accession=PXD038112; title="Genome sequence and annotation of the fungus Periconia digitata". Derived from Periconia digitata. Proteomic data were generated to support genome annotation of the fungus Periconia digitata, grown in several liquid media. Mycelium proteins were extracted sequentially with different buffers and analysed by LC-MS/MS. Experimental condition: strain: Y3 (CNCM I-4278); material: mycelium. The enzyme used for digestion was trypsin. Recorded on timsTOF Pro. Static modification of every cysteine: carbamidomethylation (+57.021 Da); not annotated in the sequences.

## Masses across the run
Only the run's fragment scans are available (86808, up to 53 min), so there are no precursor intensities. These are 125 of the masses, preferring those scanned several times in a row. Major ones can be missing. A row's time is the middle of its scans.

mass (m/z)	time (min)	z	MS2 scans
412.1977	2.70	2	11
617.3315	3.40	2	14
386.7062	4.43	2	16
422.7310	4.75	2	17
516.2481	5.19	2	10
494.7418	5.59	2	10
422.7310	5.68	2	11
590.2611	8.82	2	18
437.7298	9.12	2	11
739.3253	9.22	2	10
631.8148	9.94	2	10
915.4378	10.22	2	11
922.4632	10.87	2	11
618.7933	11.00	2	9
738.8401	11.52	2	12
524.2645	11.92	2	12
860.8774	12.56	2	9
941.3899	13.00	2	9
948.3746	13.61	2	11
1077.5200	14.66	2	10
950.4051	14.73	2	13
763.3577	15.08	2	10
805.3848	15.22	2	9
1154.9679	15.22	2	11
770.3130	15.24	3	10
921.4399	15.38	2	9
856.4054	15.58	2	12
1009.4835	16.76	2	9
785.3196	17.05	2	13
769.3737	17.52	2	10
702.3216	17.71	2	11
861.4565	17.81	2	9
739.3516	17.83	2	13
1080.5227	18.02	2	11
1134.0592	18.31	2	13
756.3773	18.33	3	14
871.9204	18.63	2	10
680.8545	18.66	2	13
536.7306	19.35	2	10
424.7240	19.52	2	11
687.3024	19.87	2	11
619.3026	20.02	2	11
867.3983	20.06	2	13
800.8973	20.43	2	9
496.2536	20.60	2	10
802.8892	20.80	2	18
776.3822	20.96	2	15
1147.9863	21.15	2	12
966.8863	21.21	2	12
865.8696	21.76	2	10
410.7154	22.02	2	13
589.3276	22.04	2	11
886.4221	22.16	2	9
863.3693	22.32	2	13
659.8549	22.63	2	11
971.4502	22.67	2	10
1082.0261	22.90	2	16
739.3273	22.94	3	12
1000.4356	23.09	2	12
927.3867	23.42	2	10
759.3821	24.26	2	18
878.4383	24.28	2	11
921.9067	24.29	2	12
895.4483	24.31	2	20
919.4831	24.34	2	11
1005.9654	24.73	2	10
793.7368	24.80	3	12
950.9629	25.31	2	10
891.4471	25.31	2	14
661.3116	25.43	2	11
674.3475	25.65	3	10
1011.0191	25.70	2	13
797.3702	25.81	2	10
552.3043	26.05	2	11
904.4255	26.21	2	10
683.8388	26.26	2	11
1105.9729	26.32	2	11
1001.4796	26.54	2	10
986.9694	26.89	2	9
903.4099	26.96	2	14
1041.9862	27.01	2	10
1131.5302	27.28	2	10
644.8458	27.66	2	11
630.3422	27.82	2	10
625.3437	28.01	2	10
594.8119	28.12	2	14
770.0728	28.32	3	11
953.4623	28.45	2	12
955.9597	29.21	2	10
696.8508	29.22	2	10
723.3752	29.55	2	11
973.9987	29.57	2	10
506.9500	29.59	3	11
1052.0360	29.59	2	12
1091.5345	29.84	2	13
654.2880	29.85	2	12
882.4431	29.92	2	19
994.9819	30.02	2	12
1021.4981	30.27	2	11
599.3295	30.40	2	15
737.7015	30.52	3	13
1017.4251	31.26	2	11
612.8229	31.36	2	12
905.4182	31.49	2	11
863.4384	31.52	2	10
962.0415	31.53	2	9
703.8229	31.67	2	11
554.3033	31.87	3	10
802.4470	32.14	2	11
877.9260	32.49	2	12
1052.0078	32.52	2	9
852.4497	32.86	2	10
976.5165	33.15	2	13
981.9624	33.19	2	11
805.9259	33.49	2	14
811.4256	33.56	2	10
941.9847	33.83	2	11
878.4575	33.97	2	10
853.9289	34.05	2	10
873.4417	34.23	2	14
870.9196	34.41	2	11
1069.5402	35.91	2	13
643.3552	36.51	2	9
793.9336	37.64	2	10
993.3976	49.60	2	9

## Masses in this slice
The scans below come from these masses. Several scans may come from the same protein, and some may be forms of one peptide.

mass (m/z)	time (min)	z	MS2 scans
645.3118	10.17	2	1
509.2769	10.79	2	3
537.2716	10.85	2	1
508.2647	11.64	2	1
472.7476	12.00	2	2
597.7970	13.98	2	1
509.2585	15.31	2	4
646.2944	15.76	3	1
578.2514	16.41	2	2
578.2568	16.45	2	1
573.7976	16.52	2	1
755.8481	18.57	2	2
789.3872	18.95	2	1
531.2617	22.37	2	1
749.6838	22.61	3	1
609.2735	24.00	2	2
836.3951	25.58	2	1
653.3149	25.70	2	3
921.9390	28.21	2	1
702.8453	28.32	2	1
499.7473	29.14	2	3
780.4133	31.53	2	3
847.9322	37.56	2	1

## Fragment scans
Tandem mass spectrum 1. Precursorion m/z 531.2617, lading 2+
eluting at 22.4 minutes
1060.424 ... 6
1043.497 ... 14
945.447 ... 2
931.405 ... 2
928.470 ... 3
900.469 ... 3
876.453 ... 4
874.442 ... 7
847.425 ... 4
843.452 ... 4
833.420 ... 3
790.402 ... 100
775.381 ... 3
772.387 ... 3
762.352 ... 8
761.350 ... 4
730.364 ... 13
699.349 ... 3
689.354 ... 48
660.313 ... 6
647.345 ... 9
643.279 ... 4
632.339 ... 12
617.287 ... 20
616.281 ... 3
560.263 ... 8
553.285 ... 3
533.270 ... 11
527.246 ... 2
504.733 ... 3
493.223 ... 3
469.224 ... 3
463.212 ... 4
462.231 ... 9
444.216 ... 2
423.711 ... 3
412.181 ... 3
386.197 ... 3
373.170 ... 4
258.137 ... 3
Proposed sequence: DGVTGVAWEK
Chance of being right: 0.99
Protein: Uncharacterized protein (PDIGIT_LOCUS8140, A0A9W4UG25)
Matched peaks:
ion	m/z
y3+	462.231
y4+	533.270
y5+	632.339
y6+	689.354
y7+	790.402
b4+	373.170
y3-H2O+	444.216
y7-H2O+	772.387
y9-H2O+	928.470
b5-H2O+	412.181

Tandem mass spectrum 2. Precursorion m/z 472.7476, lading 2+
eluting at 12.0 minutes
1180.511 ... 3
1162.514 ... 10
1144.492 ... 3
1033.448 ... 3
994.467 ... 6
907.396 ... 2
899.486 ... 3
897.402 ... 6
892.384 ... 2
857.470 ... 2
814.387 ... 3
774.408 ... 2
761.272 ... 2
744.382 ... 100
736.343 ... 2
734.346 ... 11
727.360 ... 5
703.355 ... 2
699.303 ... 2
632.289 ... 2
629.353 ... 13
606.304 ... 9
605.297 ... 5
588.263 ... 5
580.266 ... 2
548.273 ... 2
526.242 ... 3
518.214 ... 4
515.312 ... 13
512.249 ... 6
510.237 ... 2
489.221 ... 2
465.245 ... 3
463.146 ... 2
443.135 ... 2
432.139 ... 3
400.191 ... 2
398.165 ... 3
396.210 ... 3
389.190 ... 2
Proposed sequence: SIDNPAISK
Chance of being right: 0.98
Protein: Uncharacterized protein (PDIGIT_LOCUS8140, A0A9W4UG25)
Matched peaks:
ion	m/z
y5+	515.312
y6+	629.353
y7+	744.382
y8+	857.470
y7-NH3+	727.360
b6-H2O+	580.266
internal DNPA	398.165

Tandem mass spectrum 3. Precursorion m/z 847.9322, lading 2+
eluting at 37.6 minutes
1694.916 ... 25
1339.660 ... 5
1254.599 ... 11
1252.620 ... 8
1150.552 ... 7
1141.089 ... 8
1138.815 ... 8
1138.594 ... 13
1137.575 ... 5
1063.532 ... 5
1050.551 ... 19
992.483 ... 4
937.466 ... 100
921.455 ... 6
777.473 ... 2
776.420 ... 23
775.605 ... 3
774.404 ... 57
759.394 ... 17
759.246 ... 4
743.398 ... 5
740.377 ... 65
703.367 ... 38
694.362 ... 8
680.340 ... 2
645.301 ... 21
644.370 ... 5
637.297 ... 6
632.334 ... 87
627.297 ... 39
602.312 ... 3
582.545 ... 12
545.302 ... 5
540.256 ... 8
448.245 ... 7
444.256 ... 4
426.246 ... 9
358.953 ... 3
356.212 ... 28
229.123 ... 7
Proposed sequence: (+42.01)-SLISDSIYAASPTTAR
Chance of being right: 0.99
Protein: Uncharacterized protein (PDIGIT_LOCUS8140, A0A9W4UG25)
Matched peaks:
ion	m/z
y4+	448.245
y5+	545.302
y6+	632.334
y7+	703.367
y8+	774.404
y9+	937.466
y10+	1050.551
y11+	1137.575
y12+	1252.620
y13+	1339.660
b3+	356.212
b6+	645.301
b8+	921.455
b9+	992.483
b10+	1063.532
b11+	1150.552
b5-H2O+	540.256
b6-H2O+	627.297
b7-H2O+	740.377

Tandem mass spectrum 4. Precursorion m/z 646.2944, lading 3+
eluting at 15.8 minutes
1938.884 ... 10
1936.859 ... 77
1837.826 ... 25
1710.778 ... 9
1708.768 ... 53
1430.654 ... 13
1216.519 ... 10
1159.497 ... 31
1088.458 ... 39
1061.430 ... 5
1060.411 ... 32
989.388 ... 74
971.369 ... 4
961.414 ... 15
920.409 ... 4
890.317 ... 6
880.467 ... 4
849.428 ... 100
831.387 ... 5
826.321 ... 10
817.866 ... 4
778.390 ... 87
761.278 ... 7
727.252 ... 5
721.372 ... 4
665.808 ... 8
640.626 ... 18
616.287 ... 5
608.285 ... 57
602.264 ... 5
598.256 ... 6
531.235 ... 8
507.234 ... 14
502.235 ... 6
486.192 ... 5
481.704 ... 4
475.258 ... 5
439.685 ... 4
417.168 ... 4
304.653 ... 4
Proposed sequence: VEGDSHSNYVAGITASDSK
Chance of being right: 0.99
Protein: Uncharacterized protein (PDIGIT_LOCUS8140, A0A9W4UG25)
Matched peaks:
ion	m/z
y5+	507.234
y6+	608.285
y7+	721.372
y8+	778.390
y9+	849.428
y17+	1708.768
y18+	1837.826
b8+	826.321
b9+	989.388
b10+	1088.458
b11+	1159.497
b12+	1216.519
b14+	1430.654
y16-NH3++	817.866
b9-H2O+	971.369
b9-H2O++	486.192
prec-NH3+++	640.626

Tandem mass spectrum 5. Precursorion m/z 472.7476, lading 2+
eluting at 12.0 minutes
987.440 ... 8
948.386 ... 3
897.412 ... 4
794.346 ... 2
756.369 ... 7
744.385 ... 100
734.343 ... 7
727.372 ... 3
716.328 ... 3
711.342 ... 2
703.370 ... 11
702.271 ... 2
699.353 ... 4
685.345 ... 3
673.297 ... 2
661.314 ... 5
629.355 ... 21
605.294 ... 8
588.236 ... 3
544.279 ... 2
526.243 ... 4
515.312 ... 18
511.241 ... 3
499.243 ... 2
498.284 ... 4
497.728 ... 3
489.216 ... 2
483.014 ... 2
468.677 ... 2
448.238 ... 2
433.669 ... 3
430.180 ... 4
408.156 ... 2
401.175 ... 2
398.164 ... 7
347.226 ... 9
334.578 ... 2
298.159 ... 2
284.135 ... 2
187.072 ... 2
The same precursor as scan 2 and at about the same time. Shared peaks include that scan's y5+, y6+ and y7+.
Proposed sequence: SIDNPAISK
Chance of being right: 0.90
Protein: Uncharacterized protein (PDIGIT_LOCUS8140, A0A9W4UG25)
Matched peaks:
ion	m/z
y3+	347.226
y5+	515.312
y6+	629.355
y7+	744.385
y5-NH3+	498.284
y7-NH3+	727.372
internal DNPA	398.164

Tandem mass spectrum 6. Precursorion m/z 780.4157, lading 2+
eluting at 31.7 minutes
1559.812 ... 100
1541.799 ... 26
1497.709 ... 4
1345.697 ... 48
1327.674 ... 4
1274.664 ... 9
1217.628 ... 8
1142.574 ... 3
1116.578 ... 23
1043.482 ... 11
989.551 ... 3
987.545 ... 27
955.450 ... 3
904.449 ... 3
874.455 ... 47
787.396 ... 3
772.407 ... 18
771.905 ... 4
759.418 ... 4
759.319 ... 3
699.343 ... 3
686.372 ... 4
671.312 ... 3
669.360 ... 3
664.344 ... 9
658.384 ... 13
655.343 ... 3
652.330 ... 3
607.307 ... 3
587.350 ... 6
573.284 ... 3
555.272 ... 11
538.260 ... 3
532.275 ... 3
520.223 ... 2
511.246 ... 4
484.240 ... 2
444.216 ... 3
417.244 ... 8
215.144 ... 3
Proposed sequence: TLAGTELTDAGIELR
Chance of being right: 0.99
Protein: Uncharacterized protein (PDIGIT_LOCUS8140, A0A9W4UG25)
Matched peaks:
ion	m/z
y3+	417.244
y5+	587.350
y6+	658.384
y8+	874.455
y9+	987.545
y10+	1116.578
y11+	1217.628
y12+	1274.664
y13+	1345.697
b6+	573.284
b7+	686.372
y13-H2O+	1327.674
y13-H2O++	664.344
b6-H2O+	555.272
prec-NH3++	771.905
prec+	1559.812

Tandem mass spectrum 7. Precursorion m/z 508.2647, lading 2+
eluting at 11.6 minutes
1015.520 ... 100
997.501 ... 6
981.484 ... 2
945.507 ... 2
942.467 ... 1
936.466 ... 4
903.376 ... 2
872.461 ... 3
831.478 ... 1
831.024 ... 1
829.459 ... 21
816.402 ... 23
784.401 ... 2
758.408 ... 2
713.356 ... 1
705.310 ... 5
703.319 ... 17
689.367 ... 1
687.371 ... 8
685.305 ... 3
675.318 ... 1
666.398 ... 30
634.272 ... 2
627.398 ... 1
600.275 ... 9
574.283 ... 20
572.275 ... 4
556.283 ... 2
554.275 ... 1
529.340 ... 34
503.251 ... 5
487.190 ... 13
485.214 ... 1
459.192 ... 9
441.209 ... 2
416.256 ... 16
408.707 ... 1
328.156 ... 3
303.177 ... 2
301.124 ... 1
Proposed sequence: GEYHIIAGR
Chance of being right: 0.98
Protein: Uncharacterized protein (PDIGIT_LOCUS8140, A0A9W4UG25)
Matched peaks:
ion	m/z
y3+	303.177
y4+	416.256
y5+	529.340
y6+	666.398
y7+	829.459
b4+	487.190
b5+	600.275
b6+	713.356
b7+	784.401
a4+	459.192
a5+	572.275
prec+	1015.520
Probable second peptide in the scan: AANAIAAAADR/2 at m/z 507.77, with b4+ 328.156, y5+ 503.251, y7+ 687.371, y8+ 758.408

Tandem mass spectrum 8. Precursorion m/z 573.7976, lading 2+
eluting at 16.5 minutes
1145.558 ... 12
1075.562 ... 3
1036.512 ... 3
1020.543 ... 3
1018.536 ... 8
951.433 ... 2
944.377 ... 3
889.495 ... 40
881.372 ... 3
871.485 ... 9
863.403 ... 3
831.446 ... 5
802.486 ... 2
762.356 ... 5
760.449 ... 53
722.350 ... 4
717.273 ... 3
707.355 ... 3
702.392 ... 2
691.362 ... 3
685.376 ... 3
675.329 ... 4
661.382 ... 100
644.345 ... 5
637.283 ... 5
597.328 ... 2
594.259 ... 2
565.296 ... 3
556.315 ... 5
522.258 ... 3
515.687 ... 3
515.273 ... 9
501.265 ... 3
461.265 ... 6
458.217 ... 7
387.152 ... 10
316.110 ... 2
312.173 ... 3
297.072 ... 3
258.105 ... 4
Proposed sequence: AGEEVSITNVK
Chance of being right: 0.99
Protein: DUF866 domain-containing protein (PDIGIT_LOCUS1427, A0A9W4U377)
Matched peaks:
ion	m/z
y4+	461.265
y6+	661.382
y7+	760.449
y8+	889.495
y9+	1018.536
y10+	1075.562
b3+	258.105
b4+	387.152
y6-NH3+	644.345
y8-H2O+	871.485
y9-NH3++	501.265
prec-NH3++	565.296
internal GEE	316.110

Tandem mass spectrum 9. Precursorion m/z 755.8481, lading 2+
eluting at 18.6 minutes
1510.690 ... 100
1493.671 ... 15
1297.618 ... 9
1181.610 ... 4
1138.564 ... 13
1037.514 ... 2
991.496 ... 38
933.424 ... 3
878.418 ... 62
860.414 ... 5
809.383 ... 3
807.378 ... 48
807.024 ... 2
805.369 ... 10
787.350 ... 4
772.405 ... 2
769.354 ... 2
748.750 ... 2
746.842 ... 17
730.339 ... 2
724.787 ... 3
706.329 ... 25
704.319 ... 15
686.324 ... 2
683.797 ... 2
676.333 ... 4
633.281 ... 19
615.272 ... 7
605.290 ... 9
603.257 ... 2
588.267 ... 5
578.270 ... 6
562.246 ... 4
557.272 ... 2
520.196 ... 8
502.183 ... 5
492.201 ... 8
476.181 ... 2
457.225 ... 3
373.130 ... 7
Proposed sequence: ADGEFLATGAESNTK
Chance of being right: 0.90
Protein: DUF866 domain-containing protein (PDIGIT_LOCUS1427, A0A9W4U377)
Matched peaks:
ion	m/z
y5+	578.270
y7+	706.329
y8+	807.378
y9+	878.418
y10+	991.496
y11+	1138.564
b4+	373.130
b5+	520.196
b6+	633.281
b7+	704.319
b8+	805.369
b10+	933.424
b5-H2O+	502.183
b6-H2O+	615.272
b8-H2O+	787.350
a5+	492.201
a6+	605.290
prec-H2O++	746.842
prec+	1510.690

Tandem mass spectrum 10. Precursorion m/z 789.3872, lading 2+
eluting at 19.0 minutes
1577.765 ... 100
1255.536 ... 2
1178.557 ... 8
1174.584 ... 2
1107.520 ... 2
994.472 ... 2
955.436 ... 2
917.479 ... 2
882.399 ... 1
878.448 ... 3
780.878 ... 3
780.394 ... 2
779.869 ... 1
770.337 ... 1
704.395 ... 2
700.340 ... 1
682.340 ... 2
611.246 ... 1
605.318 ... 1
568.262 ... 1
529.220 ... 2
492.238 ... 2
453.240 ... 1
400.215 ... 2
Proposed sequence: AGSLAANDSSVITTDR
Chance of being right: 0.90
Protein: Protein sip5 (PDIGIT_LOCUS13194, A0A9W4XYN3)
Matched peaks:
ion	m/z
y4+	492.238
y5+	605.318
y6+	704.395
y8+	878.448
y10+	1107.520
y11+	1178.557
b5+	400.215
b6-H2O+	453.240
b7-NH3+	568.262
b9-NH3+	770.337
b11-H2O+	955.436
prec-H2O++	780.394
prec-NH3++	780.878
prec+	1577.765

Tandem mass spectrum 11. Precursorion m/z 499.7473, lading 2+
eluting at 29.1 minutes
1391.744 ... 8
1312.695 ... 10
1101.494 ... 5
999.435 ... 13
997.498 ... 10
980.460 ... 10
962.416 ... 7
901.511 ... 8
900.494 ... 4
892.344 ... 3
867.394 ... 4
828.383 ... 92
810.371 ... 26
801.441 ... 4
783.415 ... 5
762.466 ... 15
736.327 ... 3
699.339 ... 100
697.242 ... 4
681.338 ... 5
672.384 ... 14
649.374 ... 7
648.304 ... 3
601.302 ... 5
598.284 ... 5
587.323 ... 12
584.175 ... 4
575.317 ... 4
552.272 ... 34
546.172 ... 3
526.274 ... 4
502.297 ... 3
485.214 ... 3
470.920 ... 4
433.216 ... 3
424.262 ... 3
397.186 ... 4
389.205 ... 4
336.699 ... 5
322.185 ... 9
Proposed sequence: GLEFTEFR
Chance of being right: 0.90
Protein: DUF866 domain-containing protein (PDIGIT_LOCUS1427, A0A9W4U377)
Matched peaks:
ion	m/z
y2+	322.185
y4+	552.272
y5+	699.339
y6+	828.383
y3-H2O+	433.216
y5-H2O+	681.338
y6-H2O+	810.371

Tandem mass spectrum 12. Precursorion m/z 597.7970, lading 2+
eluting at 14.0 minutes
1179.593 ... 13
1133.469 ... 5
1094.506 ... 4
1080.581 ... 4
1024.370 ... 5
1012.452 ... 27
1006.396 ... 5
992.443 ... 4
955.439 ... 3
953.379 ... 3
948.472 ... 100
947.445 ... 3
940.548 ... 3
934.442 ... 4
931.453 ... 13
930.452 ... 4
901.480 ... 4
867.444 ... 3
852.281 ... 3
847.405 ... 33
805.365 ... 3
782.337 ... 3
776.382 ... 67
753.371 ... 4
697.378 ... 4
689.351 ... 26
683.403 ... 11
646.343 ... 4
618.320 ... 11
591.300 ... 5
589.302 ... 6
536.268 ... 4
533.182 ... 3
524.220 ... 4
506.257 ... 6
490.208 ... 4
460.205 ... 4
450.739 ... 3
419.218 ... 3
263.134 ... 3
Proposed sequence: FVTASADQTVR
Chance of being right: 0.90
Protein: Uncharacterized protein (PDIGIT_LOCUS8140, A0A9W4UG25)
Matched peaks:
ion	m/z
y5+	618.320
y6+	689.351
y7+	776.382
y9+	948.472
b5+	506.257
y9-H2O+	930.452
y9-NH3+	931.453

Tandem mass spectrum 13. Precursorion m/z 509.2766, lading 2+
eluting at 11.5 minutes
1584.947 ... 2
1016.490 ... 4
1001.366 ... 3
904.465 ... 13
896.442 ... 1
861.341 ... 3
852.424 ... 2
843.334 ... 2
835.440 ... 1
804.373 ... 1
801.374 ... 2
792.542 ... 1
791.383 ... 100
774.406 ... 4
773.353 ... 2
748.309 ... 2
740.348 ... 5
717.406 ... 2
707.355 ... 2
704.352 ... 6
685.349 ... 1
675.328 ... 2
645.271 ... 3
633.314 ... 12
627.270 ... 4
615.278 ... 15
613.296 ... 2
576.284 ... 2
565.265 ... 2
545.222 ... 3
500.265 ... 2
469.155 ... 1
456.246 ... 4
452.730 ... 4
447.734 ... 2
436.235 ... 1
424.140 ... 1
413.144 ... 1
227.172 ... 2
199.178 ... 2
Proposed sequence: IISAGGDASVK
Chance of being right: 0.99
Protein: Uncharacterized protein (PDIGIT_LOCUS8140, A0A9W4UG25)
Matched peaks:
ion	m/z
y7+	633.314
y8+	704.352
y9+	791.383
y10+	904.465
b2+	227.172
b8+	685.349
a2+	199.178

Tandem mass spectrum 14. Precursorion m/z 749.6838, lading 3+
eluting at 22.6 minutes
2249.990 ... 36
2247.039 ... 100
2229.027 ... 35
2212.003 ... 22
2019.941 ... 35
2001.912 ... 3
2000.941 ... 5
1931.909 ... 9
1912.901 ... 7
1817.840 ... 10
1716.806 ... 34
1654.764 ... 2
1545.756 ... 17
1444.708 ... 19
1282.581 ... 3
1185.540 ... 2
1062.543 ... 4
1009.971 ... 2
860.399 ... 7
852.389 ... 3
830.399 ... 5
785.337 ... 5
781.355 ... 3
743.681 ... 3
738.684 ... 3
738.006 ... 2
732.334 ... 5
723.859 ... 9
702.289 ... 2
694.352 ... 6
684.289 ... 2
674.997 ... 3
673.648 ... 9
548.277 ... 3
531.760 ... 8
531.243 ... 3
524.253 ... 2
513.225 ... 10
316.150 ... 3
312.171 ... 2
Proposed sequence: EVSNTGNTGPIDPLAEQPDHR
Chance of being right: 0.99
Protein: Protein sip5 (PDIGIT_LOCUS13194, A0A9W4XYN3)
Matched peaks:
ion	m/z
y2+	312.171
y4+	524.253
y6+	781.355
y7+	852.389
y9+	1062.543
y9++	531.760
y12++	694.352
y13+	1444.708
y14+	1545.756
y15++	830.399
y16+	1716.806
y17+	1817.840
y18+	1931.909
y19++	1009.971
y19+++	673.648
b3+	316.150
b5+	531.243
b7+	702.289
b12+	1185.540
b13+	1282.581
y19-H2O+	2000.941
y19-NH3+	2001.912
b5-H2O+	513.225
b7-H2O+	684.289
b8-H2O+	785.337
prec-H2O+++	743.681
prec+	2247.039

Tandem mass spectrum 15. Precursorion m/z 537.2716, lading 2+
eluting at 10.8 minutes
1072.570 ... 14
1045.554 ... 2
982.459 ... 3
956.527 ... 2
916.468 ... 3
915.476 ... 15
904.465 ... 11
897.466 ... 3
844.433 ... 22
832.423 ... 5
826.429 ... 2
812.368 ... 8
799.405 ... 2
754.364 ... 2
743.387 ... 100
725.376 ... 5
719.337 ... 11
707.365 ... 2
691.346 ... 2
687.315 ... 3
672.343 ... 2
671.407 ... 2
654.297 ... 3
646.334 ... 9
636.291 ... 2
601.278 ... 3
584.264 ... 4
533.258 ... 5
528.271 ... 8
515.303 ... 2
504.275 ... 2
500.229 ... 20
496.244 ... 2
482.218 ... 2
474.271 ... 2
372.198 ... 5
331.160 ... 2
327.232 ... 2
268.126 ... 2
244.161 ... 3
Proposed sequence: GTATPLSSDPK
Chance of being right: 0.99
Protein: Uncharacterized protein (PDIGIT_LOCUS8140, A0A9W4UG25)
Matched peaks:
ion	m/z
y2+	244.161
y5+	533.258
y6+	646.334
y7+	743.387
y7++	372.198
y8+	844.433
y9+	915.476
b4+	331.160
y7-H2O+	725.376
y8-H2O+	826.429
y9-H2O+	897.466
b9-H2O+	812.368
prec-H2O++	528.271
internal PLSSD	500.229

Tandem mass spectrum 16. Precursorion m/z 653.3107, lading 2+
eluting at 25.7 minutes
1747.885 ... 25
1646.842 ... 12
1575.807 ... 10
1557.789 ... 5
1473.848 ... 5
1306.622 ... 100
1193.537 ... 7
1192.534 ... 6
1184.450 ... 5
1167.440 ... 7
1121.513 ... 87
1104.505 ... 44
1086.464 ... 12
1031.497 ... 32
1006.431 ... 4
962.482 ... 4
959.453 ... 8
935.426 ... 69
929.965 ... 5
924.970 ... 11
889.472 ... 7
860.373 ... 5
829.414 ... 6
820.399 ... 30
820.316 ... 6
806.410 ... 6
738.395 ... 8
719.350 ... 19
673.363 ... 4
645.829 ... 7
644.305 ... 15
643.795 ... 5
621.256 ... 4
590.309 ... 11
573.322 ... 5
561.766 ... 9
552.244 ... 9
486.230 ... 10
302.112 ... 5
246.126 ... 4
Proposed sequence: LAWDTESGIADK
Chance of being right: 0.99
Protein: Uncharacterized protein (PDIGIT_LOCUS8140, A0A9W4UG25)
Matched peaks:
ion	m/z
y6+	590.309
y7+	719.350
y8+	820.399
y9+	935.426
y10+	1121.513
y11+	1192.534
b4+	486.230
b8+	860.373
y10-H2O++	552.244
prec-H2O++	644.305
internal WD	302.112
y11+ M+1	1193.537

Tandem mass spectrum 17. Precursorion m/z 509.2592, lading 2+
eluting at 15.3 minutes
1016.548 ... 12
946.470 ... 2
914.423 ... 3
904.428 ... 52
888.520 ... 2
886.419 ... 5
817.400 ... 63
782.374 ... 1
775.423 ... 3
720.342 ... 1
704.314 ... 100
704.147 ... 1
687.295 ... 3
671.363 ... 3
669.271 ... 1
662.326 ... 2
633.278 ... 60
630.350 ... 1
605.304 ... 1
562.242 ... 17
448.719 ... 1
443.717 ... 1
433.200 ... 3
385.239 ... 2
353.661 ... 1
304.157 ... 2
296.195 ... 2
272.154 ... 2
Proposed sequence: LSLAAEEER
Chance of being right: 0.99
Protein: Protein sip5 (PDIGIT_LOCUS13194, A0A9W4XYN3)
Matched peaks:
ion	m/z
y2+	304.157
y3+	433.200
y4+	562.242
y5+	633.278
y6+	704.314
y7+	817.400
y8+	904.428
b4+	385.239
y8-H2O+	886.419
y8-H2O++	443.717
b3-H2O+	296.195

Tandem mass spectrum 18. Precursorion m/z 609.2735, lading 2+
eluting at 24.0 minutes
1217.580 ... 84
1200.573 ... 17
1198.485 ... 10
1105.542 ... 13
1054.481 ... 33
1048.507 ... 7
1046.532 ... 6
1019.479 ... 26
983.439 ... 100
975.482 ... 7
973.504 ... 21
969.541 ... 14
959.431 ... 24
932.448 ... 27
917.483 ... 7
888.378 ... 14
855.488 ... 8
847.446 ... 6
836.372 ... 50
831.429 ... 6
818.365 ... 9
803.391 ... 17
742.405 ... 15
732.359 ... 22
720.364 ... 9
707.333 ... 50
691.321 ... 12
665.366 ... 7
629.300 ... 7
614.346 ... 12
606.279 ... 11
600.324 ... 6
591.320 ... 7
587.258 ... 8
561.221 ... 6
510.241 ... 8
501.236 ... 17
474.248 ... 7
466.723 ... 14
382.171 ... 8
Proposed sequence: YAFETSGEWK
Chance of being right: 0.99
Protein: Uncharacterized protein (PDIGIT_LOCUS8140, A0A9W4UG25)
Matched peaks:
ion	m/z
y5+	606.279
y6+	707.333
y7+	836.372
y8+	983.439
y9+	1054.481
b3+	382.171
y4-H2O+	501.236
y7-H2O+	818.365

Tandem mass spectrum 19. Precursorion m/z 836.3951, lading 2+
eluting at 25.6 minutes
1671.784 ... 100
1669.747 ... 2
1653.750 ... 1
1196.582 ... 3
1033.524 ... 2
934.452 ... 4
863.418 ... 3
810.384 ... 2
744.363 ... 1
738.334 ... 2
Proposed sequence: SPSGFYVASGDVSGSVR
Chance of being right: 0.90
Protein: Uncharacterized protein (PDIGIT_LOCUS8140, A0A9W4UG25)
Matched peaks:
ion	m/z
y9+	863.418
y10+	934.452
y11+	1033.524
y12+	1196.582
y15++	744.363
b7+	738.334
prec+	1671.784

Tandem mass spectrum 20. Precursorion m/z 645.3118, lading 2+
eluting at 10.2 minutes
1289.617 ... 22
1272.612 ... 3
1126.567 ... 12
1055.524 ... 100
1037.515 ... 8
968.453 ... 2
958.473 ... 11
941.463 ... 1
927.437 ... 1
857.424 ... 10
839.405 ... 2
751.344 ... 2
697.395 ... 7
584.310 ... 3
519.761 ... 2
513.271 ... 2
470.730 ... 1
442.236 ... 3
Proposed sequence: YAPTCIAAHGTK
Chance of being right: 0.99
Protein: Uncharacterized protein (PDIGIT_LOCUS8140, A0A9W4UG25)
Matched peaks:
ion	m/z
y4+	442.236
y5+	513.271
y6+	584.310
y7+	697.395
y8+	857.424
y9+	958.473
y10+	1055.524
y11+	1126.567
y8-H2O+	839.405
y9-H2O++	470.730
y10-H2O+	1037.515
prec+	1289.617

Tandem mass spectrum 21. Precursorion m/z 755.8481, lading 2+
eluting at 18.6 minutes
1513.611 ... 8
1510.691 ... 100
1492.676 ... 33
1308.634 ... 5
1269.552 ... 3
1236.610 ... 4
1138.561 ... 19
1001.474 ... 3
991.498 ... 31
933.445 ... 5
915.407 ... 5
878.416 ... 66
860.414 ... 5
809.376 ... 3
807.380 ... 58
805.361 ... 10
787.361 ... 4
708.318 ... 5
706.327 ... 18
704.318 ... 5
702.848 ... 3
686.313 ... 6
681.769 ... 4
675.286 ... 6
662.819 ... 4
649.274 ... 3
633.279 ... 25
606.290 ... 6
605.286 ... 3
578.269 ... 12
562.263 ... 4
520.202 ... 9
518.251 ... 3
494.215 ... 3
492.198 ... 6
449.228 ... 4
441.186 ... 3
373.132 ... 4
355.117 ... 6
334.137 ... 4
The same precursor as scan 9 and at about the same time. The peaks in common include scan 9's b8+, b10+, y5+, y7+, y8+, y9+, y10+ and y11+.
Proposed sequence: ADGEFLATGAESNTK
Chance of being right: 0.99
Protein: DUF866 domain-containing protein (PDIGIT_LOCUS1427, A0A9W4U377)
Matched peaks:
ion	m/z
y4+	449.228
y5+	578.269
y7+	706.327
y8+	807.380
y9+	878.416
y10+	991.498
y11+	1138.561
y13++	662.819
b4+	373.132
b5+	520.202
b6+	633.279
b7+	704.318
b8+	805.361
b10+	933.445
y9-H2O+	860.414
b4-H2O+	355.117
b7-H2O+	686.313
b8-H2O+	787.361
b10-H2O+	915.407
a6+	605.286
prec+	1510.691
internal GEF	334.137

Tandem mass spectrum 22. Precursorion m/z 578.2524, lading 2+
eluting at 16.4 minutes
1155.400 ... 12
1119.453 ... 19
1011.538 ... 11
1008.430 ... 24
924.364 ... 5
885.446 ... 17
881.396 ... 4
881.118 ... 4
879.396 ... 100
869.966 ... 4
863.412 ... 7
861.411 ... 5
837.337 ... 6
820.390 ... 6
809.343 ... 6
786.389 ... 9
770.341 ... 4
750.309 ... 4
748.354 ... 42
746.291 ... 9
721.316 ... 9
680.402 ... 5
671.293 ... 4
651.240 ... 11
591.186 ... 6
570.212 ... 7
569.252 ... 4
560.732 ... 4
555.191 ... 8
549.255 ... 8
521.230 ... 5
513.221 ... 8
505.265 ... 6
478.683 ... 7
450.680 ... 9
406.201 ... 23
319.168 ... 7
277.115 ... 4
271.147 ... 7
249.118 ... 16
Proposed sequence: FEMNEVSGSR
Chance of being right: 0.99
Protein: DUF866 domain-containing protein (PDIGIT_LOCUS1427, A0A9W4U377)
Matched peaks:
ion	m/z
y3+	319.168
y4+	406.201
y5+	505.265
y7+	748.354
y8+	879.396
y9+	1008.430
b2+	277.115
b5+	651.240
b6+	750.309
b7+	837.337
a2+	249.118
a7+	809.343
prec-H2O++	569.252

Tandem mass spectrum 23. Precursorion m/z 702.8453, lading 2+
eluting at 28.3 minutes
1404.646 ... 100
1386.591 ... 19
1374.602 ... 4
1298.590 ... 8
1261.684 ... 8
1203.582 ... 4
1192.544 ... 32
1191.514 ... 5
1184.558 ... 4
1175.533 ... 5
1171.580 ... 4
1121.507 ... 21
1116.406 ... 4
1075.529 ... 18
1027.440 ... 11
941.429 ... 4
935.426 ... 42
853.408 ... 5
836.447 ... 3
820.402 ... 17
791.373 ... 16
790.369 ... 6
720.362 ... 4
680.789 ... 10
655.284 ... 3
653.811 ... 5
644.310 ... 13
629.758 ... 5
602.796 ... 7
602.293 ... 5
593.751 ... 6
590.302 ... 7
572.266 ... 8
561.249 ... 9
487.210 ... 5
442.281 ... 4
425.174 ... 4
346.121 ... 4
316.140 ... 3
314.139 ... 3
Against scan 16, the neutral mass is about 99.07 Da heavier. The peaks in common include that scan's y8+, y9+, y10+ and y11+.
Proposed sequence: VLAWDTESGIADK
Chance of being right: 0.90
Protein: Uncharacterized protein (PDIGIT_LOCUS8140, A0A9W4UG25)
Matched peaks:
ion	m/z
y8+	820.402
y9+	935.426
y10+	1121.507
y11+	1192.544
y12-H2O++	644.310
b9-H2O+	941.429
internal DTE	346.121

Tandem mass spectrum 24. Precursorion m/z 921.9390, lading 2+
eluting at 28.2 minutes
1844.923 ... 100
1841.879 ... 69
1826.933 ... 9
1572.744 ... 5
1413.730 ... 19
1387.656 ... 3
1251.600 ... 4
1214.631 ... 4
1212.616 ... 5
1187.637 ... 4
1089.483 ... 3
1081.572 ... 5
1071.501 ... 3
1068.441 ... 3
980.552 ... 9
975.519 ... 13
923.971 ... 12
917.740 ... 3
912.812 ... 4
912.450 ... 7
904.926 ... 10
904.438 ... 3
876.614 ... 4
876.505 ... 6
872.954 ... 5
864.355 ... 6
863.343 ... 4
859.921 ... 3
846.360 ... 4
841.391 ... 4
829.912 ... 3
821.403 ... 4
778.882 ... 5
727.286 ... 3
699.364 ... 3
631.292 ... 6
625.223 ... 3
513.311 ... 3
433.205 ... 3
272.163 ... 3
Proposed sequence: NASQTEMTPQELQLPR
Chance of being right: 0.40
Protein: Protein sip5 (PDIGIT_LOCUS13194, A0A9W4XYN3), if the peptide is right
Matched peaks:
ion	m/z
y4+	513.311
y8+	980.552
b8+	863.343

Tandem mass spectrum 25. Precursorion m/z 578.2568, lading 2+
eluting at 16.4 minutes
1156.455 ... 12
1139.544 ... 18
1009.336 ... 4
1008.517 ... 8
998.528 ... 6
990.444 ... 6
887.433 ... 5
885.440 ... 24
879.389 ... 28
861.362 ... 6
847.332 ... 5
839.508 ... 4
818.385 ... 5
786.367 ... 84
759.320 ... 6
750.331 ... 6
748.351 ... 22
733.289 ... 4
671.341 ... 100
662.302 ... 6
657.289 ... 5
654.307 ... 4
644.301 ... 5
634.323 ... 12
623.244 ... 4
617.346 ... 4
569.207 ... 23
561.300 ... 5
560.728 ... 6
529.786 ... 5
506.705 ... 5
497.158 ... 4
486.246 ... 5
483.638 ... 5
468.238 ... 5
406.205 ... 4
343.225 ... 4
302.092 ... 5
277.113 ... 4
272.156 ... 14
The same precursor as scan 22 and at about the same time. Recurring here: that scan's b2+, y4+, y7+ and y8+.
Proposed sequence: FEMNEVSGSR
Chance of being right: 0.90
Protein: DUF866 domain-containing protein (PDIGIT_LOCUS1427, A0A9W4U377)
Matched peaks:
ion	m/z
y4+	406.205
y6+	634.323
y7+	748.351
y8+	879.389
b2+	277.113
y9-H2O+	990.444
b6-NH3+	733.289
Probable second peptide in the scan: SALVDPNGEVR/2 at m/z 578.80, with b3+ 272.156, y6+ 671.341, y7+ 786.367, y8+ 885.440

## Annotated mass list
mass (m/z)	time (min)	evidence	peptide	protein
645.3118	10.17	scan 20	YAPTCIAAHGTK	Uncharacterized protein (A0A9W4UG25)
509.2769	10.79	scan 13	IISAGGDASVK	Uncharacterized protein (A0A9W4UG25)
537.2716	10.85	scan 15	GTATPLSSDPK	Uncharacterized protein (A0A9W4UG25)
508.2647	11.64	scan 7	GEYHIIAGR	Uncharacterized protein (A0A9W4UG25)
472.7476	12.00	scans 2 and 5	SIDNPAISK	Uncharacterized protein (A0A9W4UG25)
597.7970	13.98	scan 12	FVTASADQTVR	Uncharacterized protein (A0A9W4UG25)
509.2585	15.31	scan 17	LSLAAEEER	Protein sip5 (A0A9W4XYN3)
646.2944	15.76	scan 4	VEGDSHSNYVAGITASDSK	Uncharacterized protein (A0A9W4UG25)
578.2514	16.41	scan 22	FEMNEVSGSR	DUF866 domain-containing protein (A0A9W4U377)
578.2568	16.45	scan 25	FEMNEVSGSR	DUF866 domain-containing protein (A0A9W4U377)
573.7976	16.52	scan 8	AGEEVSITNVK	DUF866 domain-containing protein (A0A9W4U377)
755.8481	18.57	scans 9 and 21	ADGEFLATGAESNTK	DUF866 domain-containing protein (A0A9W4U377)
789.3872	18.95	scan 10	AGSLAANDSSVITTDR	Protein sip5 (A0A9W4XYN3)
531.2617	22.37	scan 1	DGVTGVAWEK	Uncharacterized protein (A0A9W4UG25)
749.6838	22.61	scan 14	EVSNTGNTGPIDPLAEQPDHR	Protein sip5 (A0A9W4XYN3)
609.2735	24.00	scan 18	YAFETSGEWK	Uncharacterized protein (A0A9W4UG25)
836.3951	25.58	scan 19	SPSGFYVASGDVSGSVR	Uncharacterized protein (A0A9W4UG25)
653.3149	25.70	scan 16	LAWDTESGIADK	Uncharacterized protein (A0A9W4UG25)
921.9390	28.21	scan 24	NASQTEMTPQELQLPR (only a guess)	Protein sip5 (A0A9W4XYN3), if the peptide is right
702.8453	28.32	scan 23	VLAWDTESGIADK	Uncharacterized protein (A0A9W4UG25)
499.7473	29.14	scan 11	GLEFTEFR	DUF866 domain-containing protein (A0A9W4U377)
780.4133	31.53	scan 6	TLAGTELTDAGIELR	Uncharacterized protein (A0A9W4UG25)
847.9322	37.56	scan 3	(+42.01)-SLISDSIYAASPTTAR	Uncharacterized protein (A0A9W4UG25)

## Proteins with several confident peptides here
- Scans 1, 2, 3, 4, 5, 6, 7, 12, 13, 15, 16, 18, 19, 20 and 23: 14 peptides of Uncharacterized protein (PDIGIT_LOCUS8140, A0A9W4UG25). These scans cover residues 2-28, 44-52, 67-83, 95-103, 248-258, 348-379, 448-459, 473-487, 515-524, 578-587 and 591-601 of its 606 residues.
- Scans 8, 9, 11, 21, 22 and 25: 4 peptides of DUF866 domain-containing protein (PDIGIT_LOCUS1427, A0A9W4U377). These scans cover residues 51-60, 105-127 and 145-155 of its 161 residues.
- Scans 10, 14 and 17: 3 peptides of Protein sip5 (PDIGIT_LOCUS13194, A0A9W4XYN3). These scans cover residues 421-436, 558-566 and 670-690 of its 882 residues. Scan 24 may belong here too.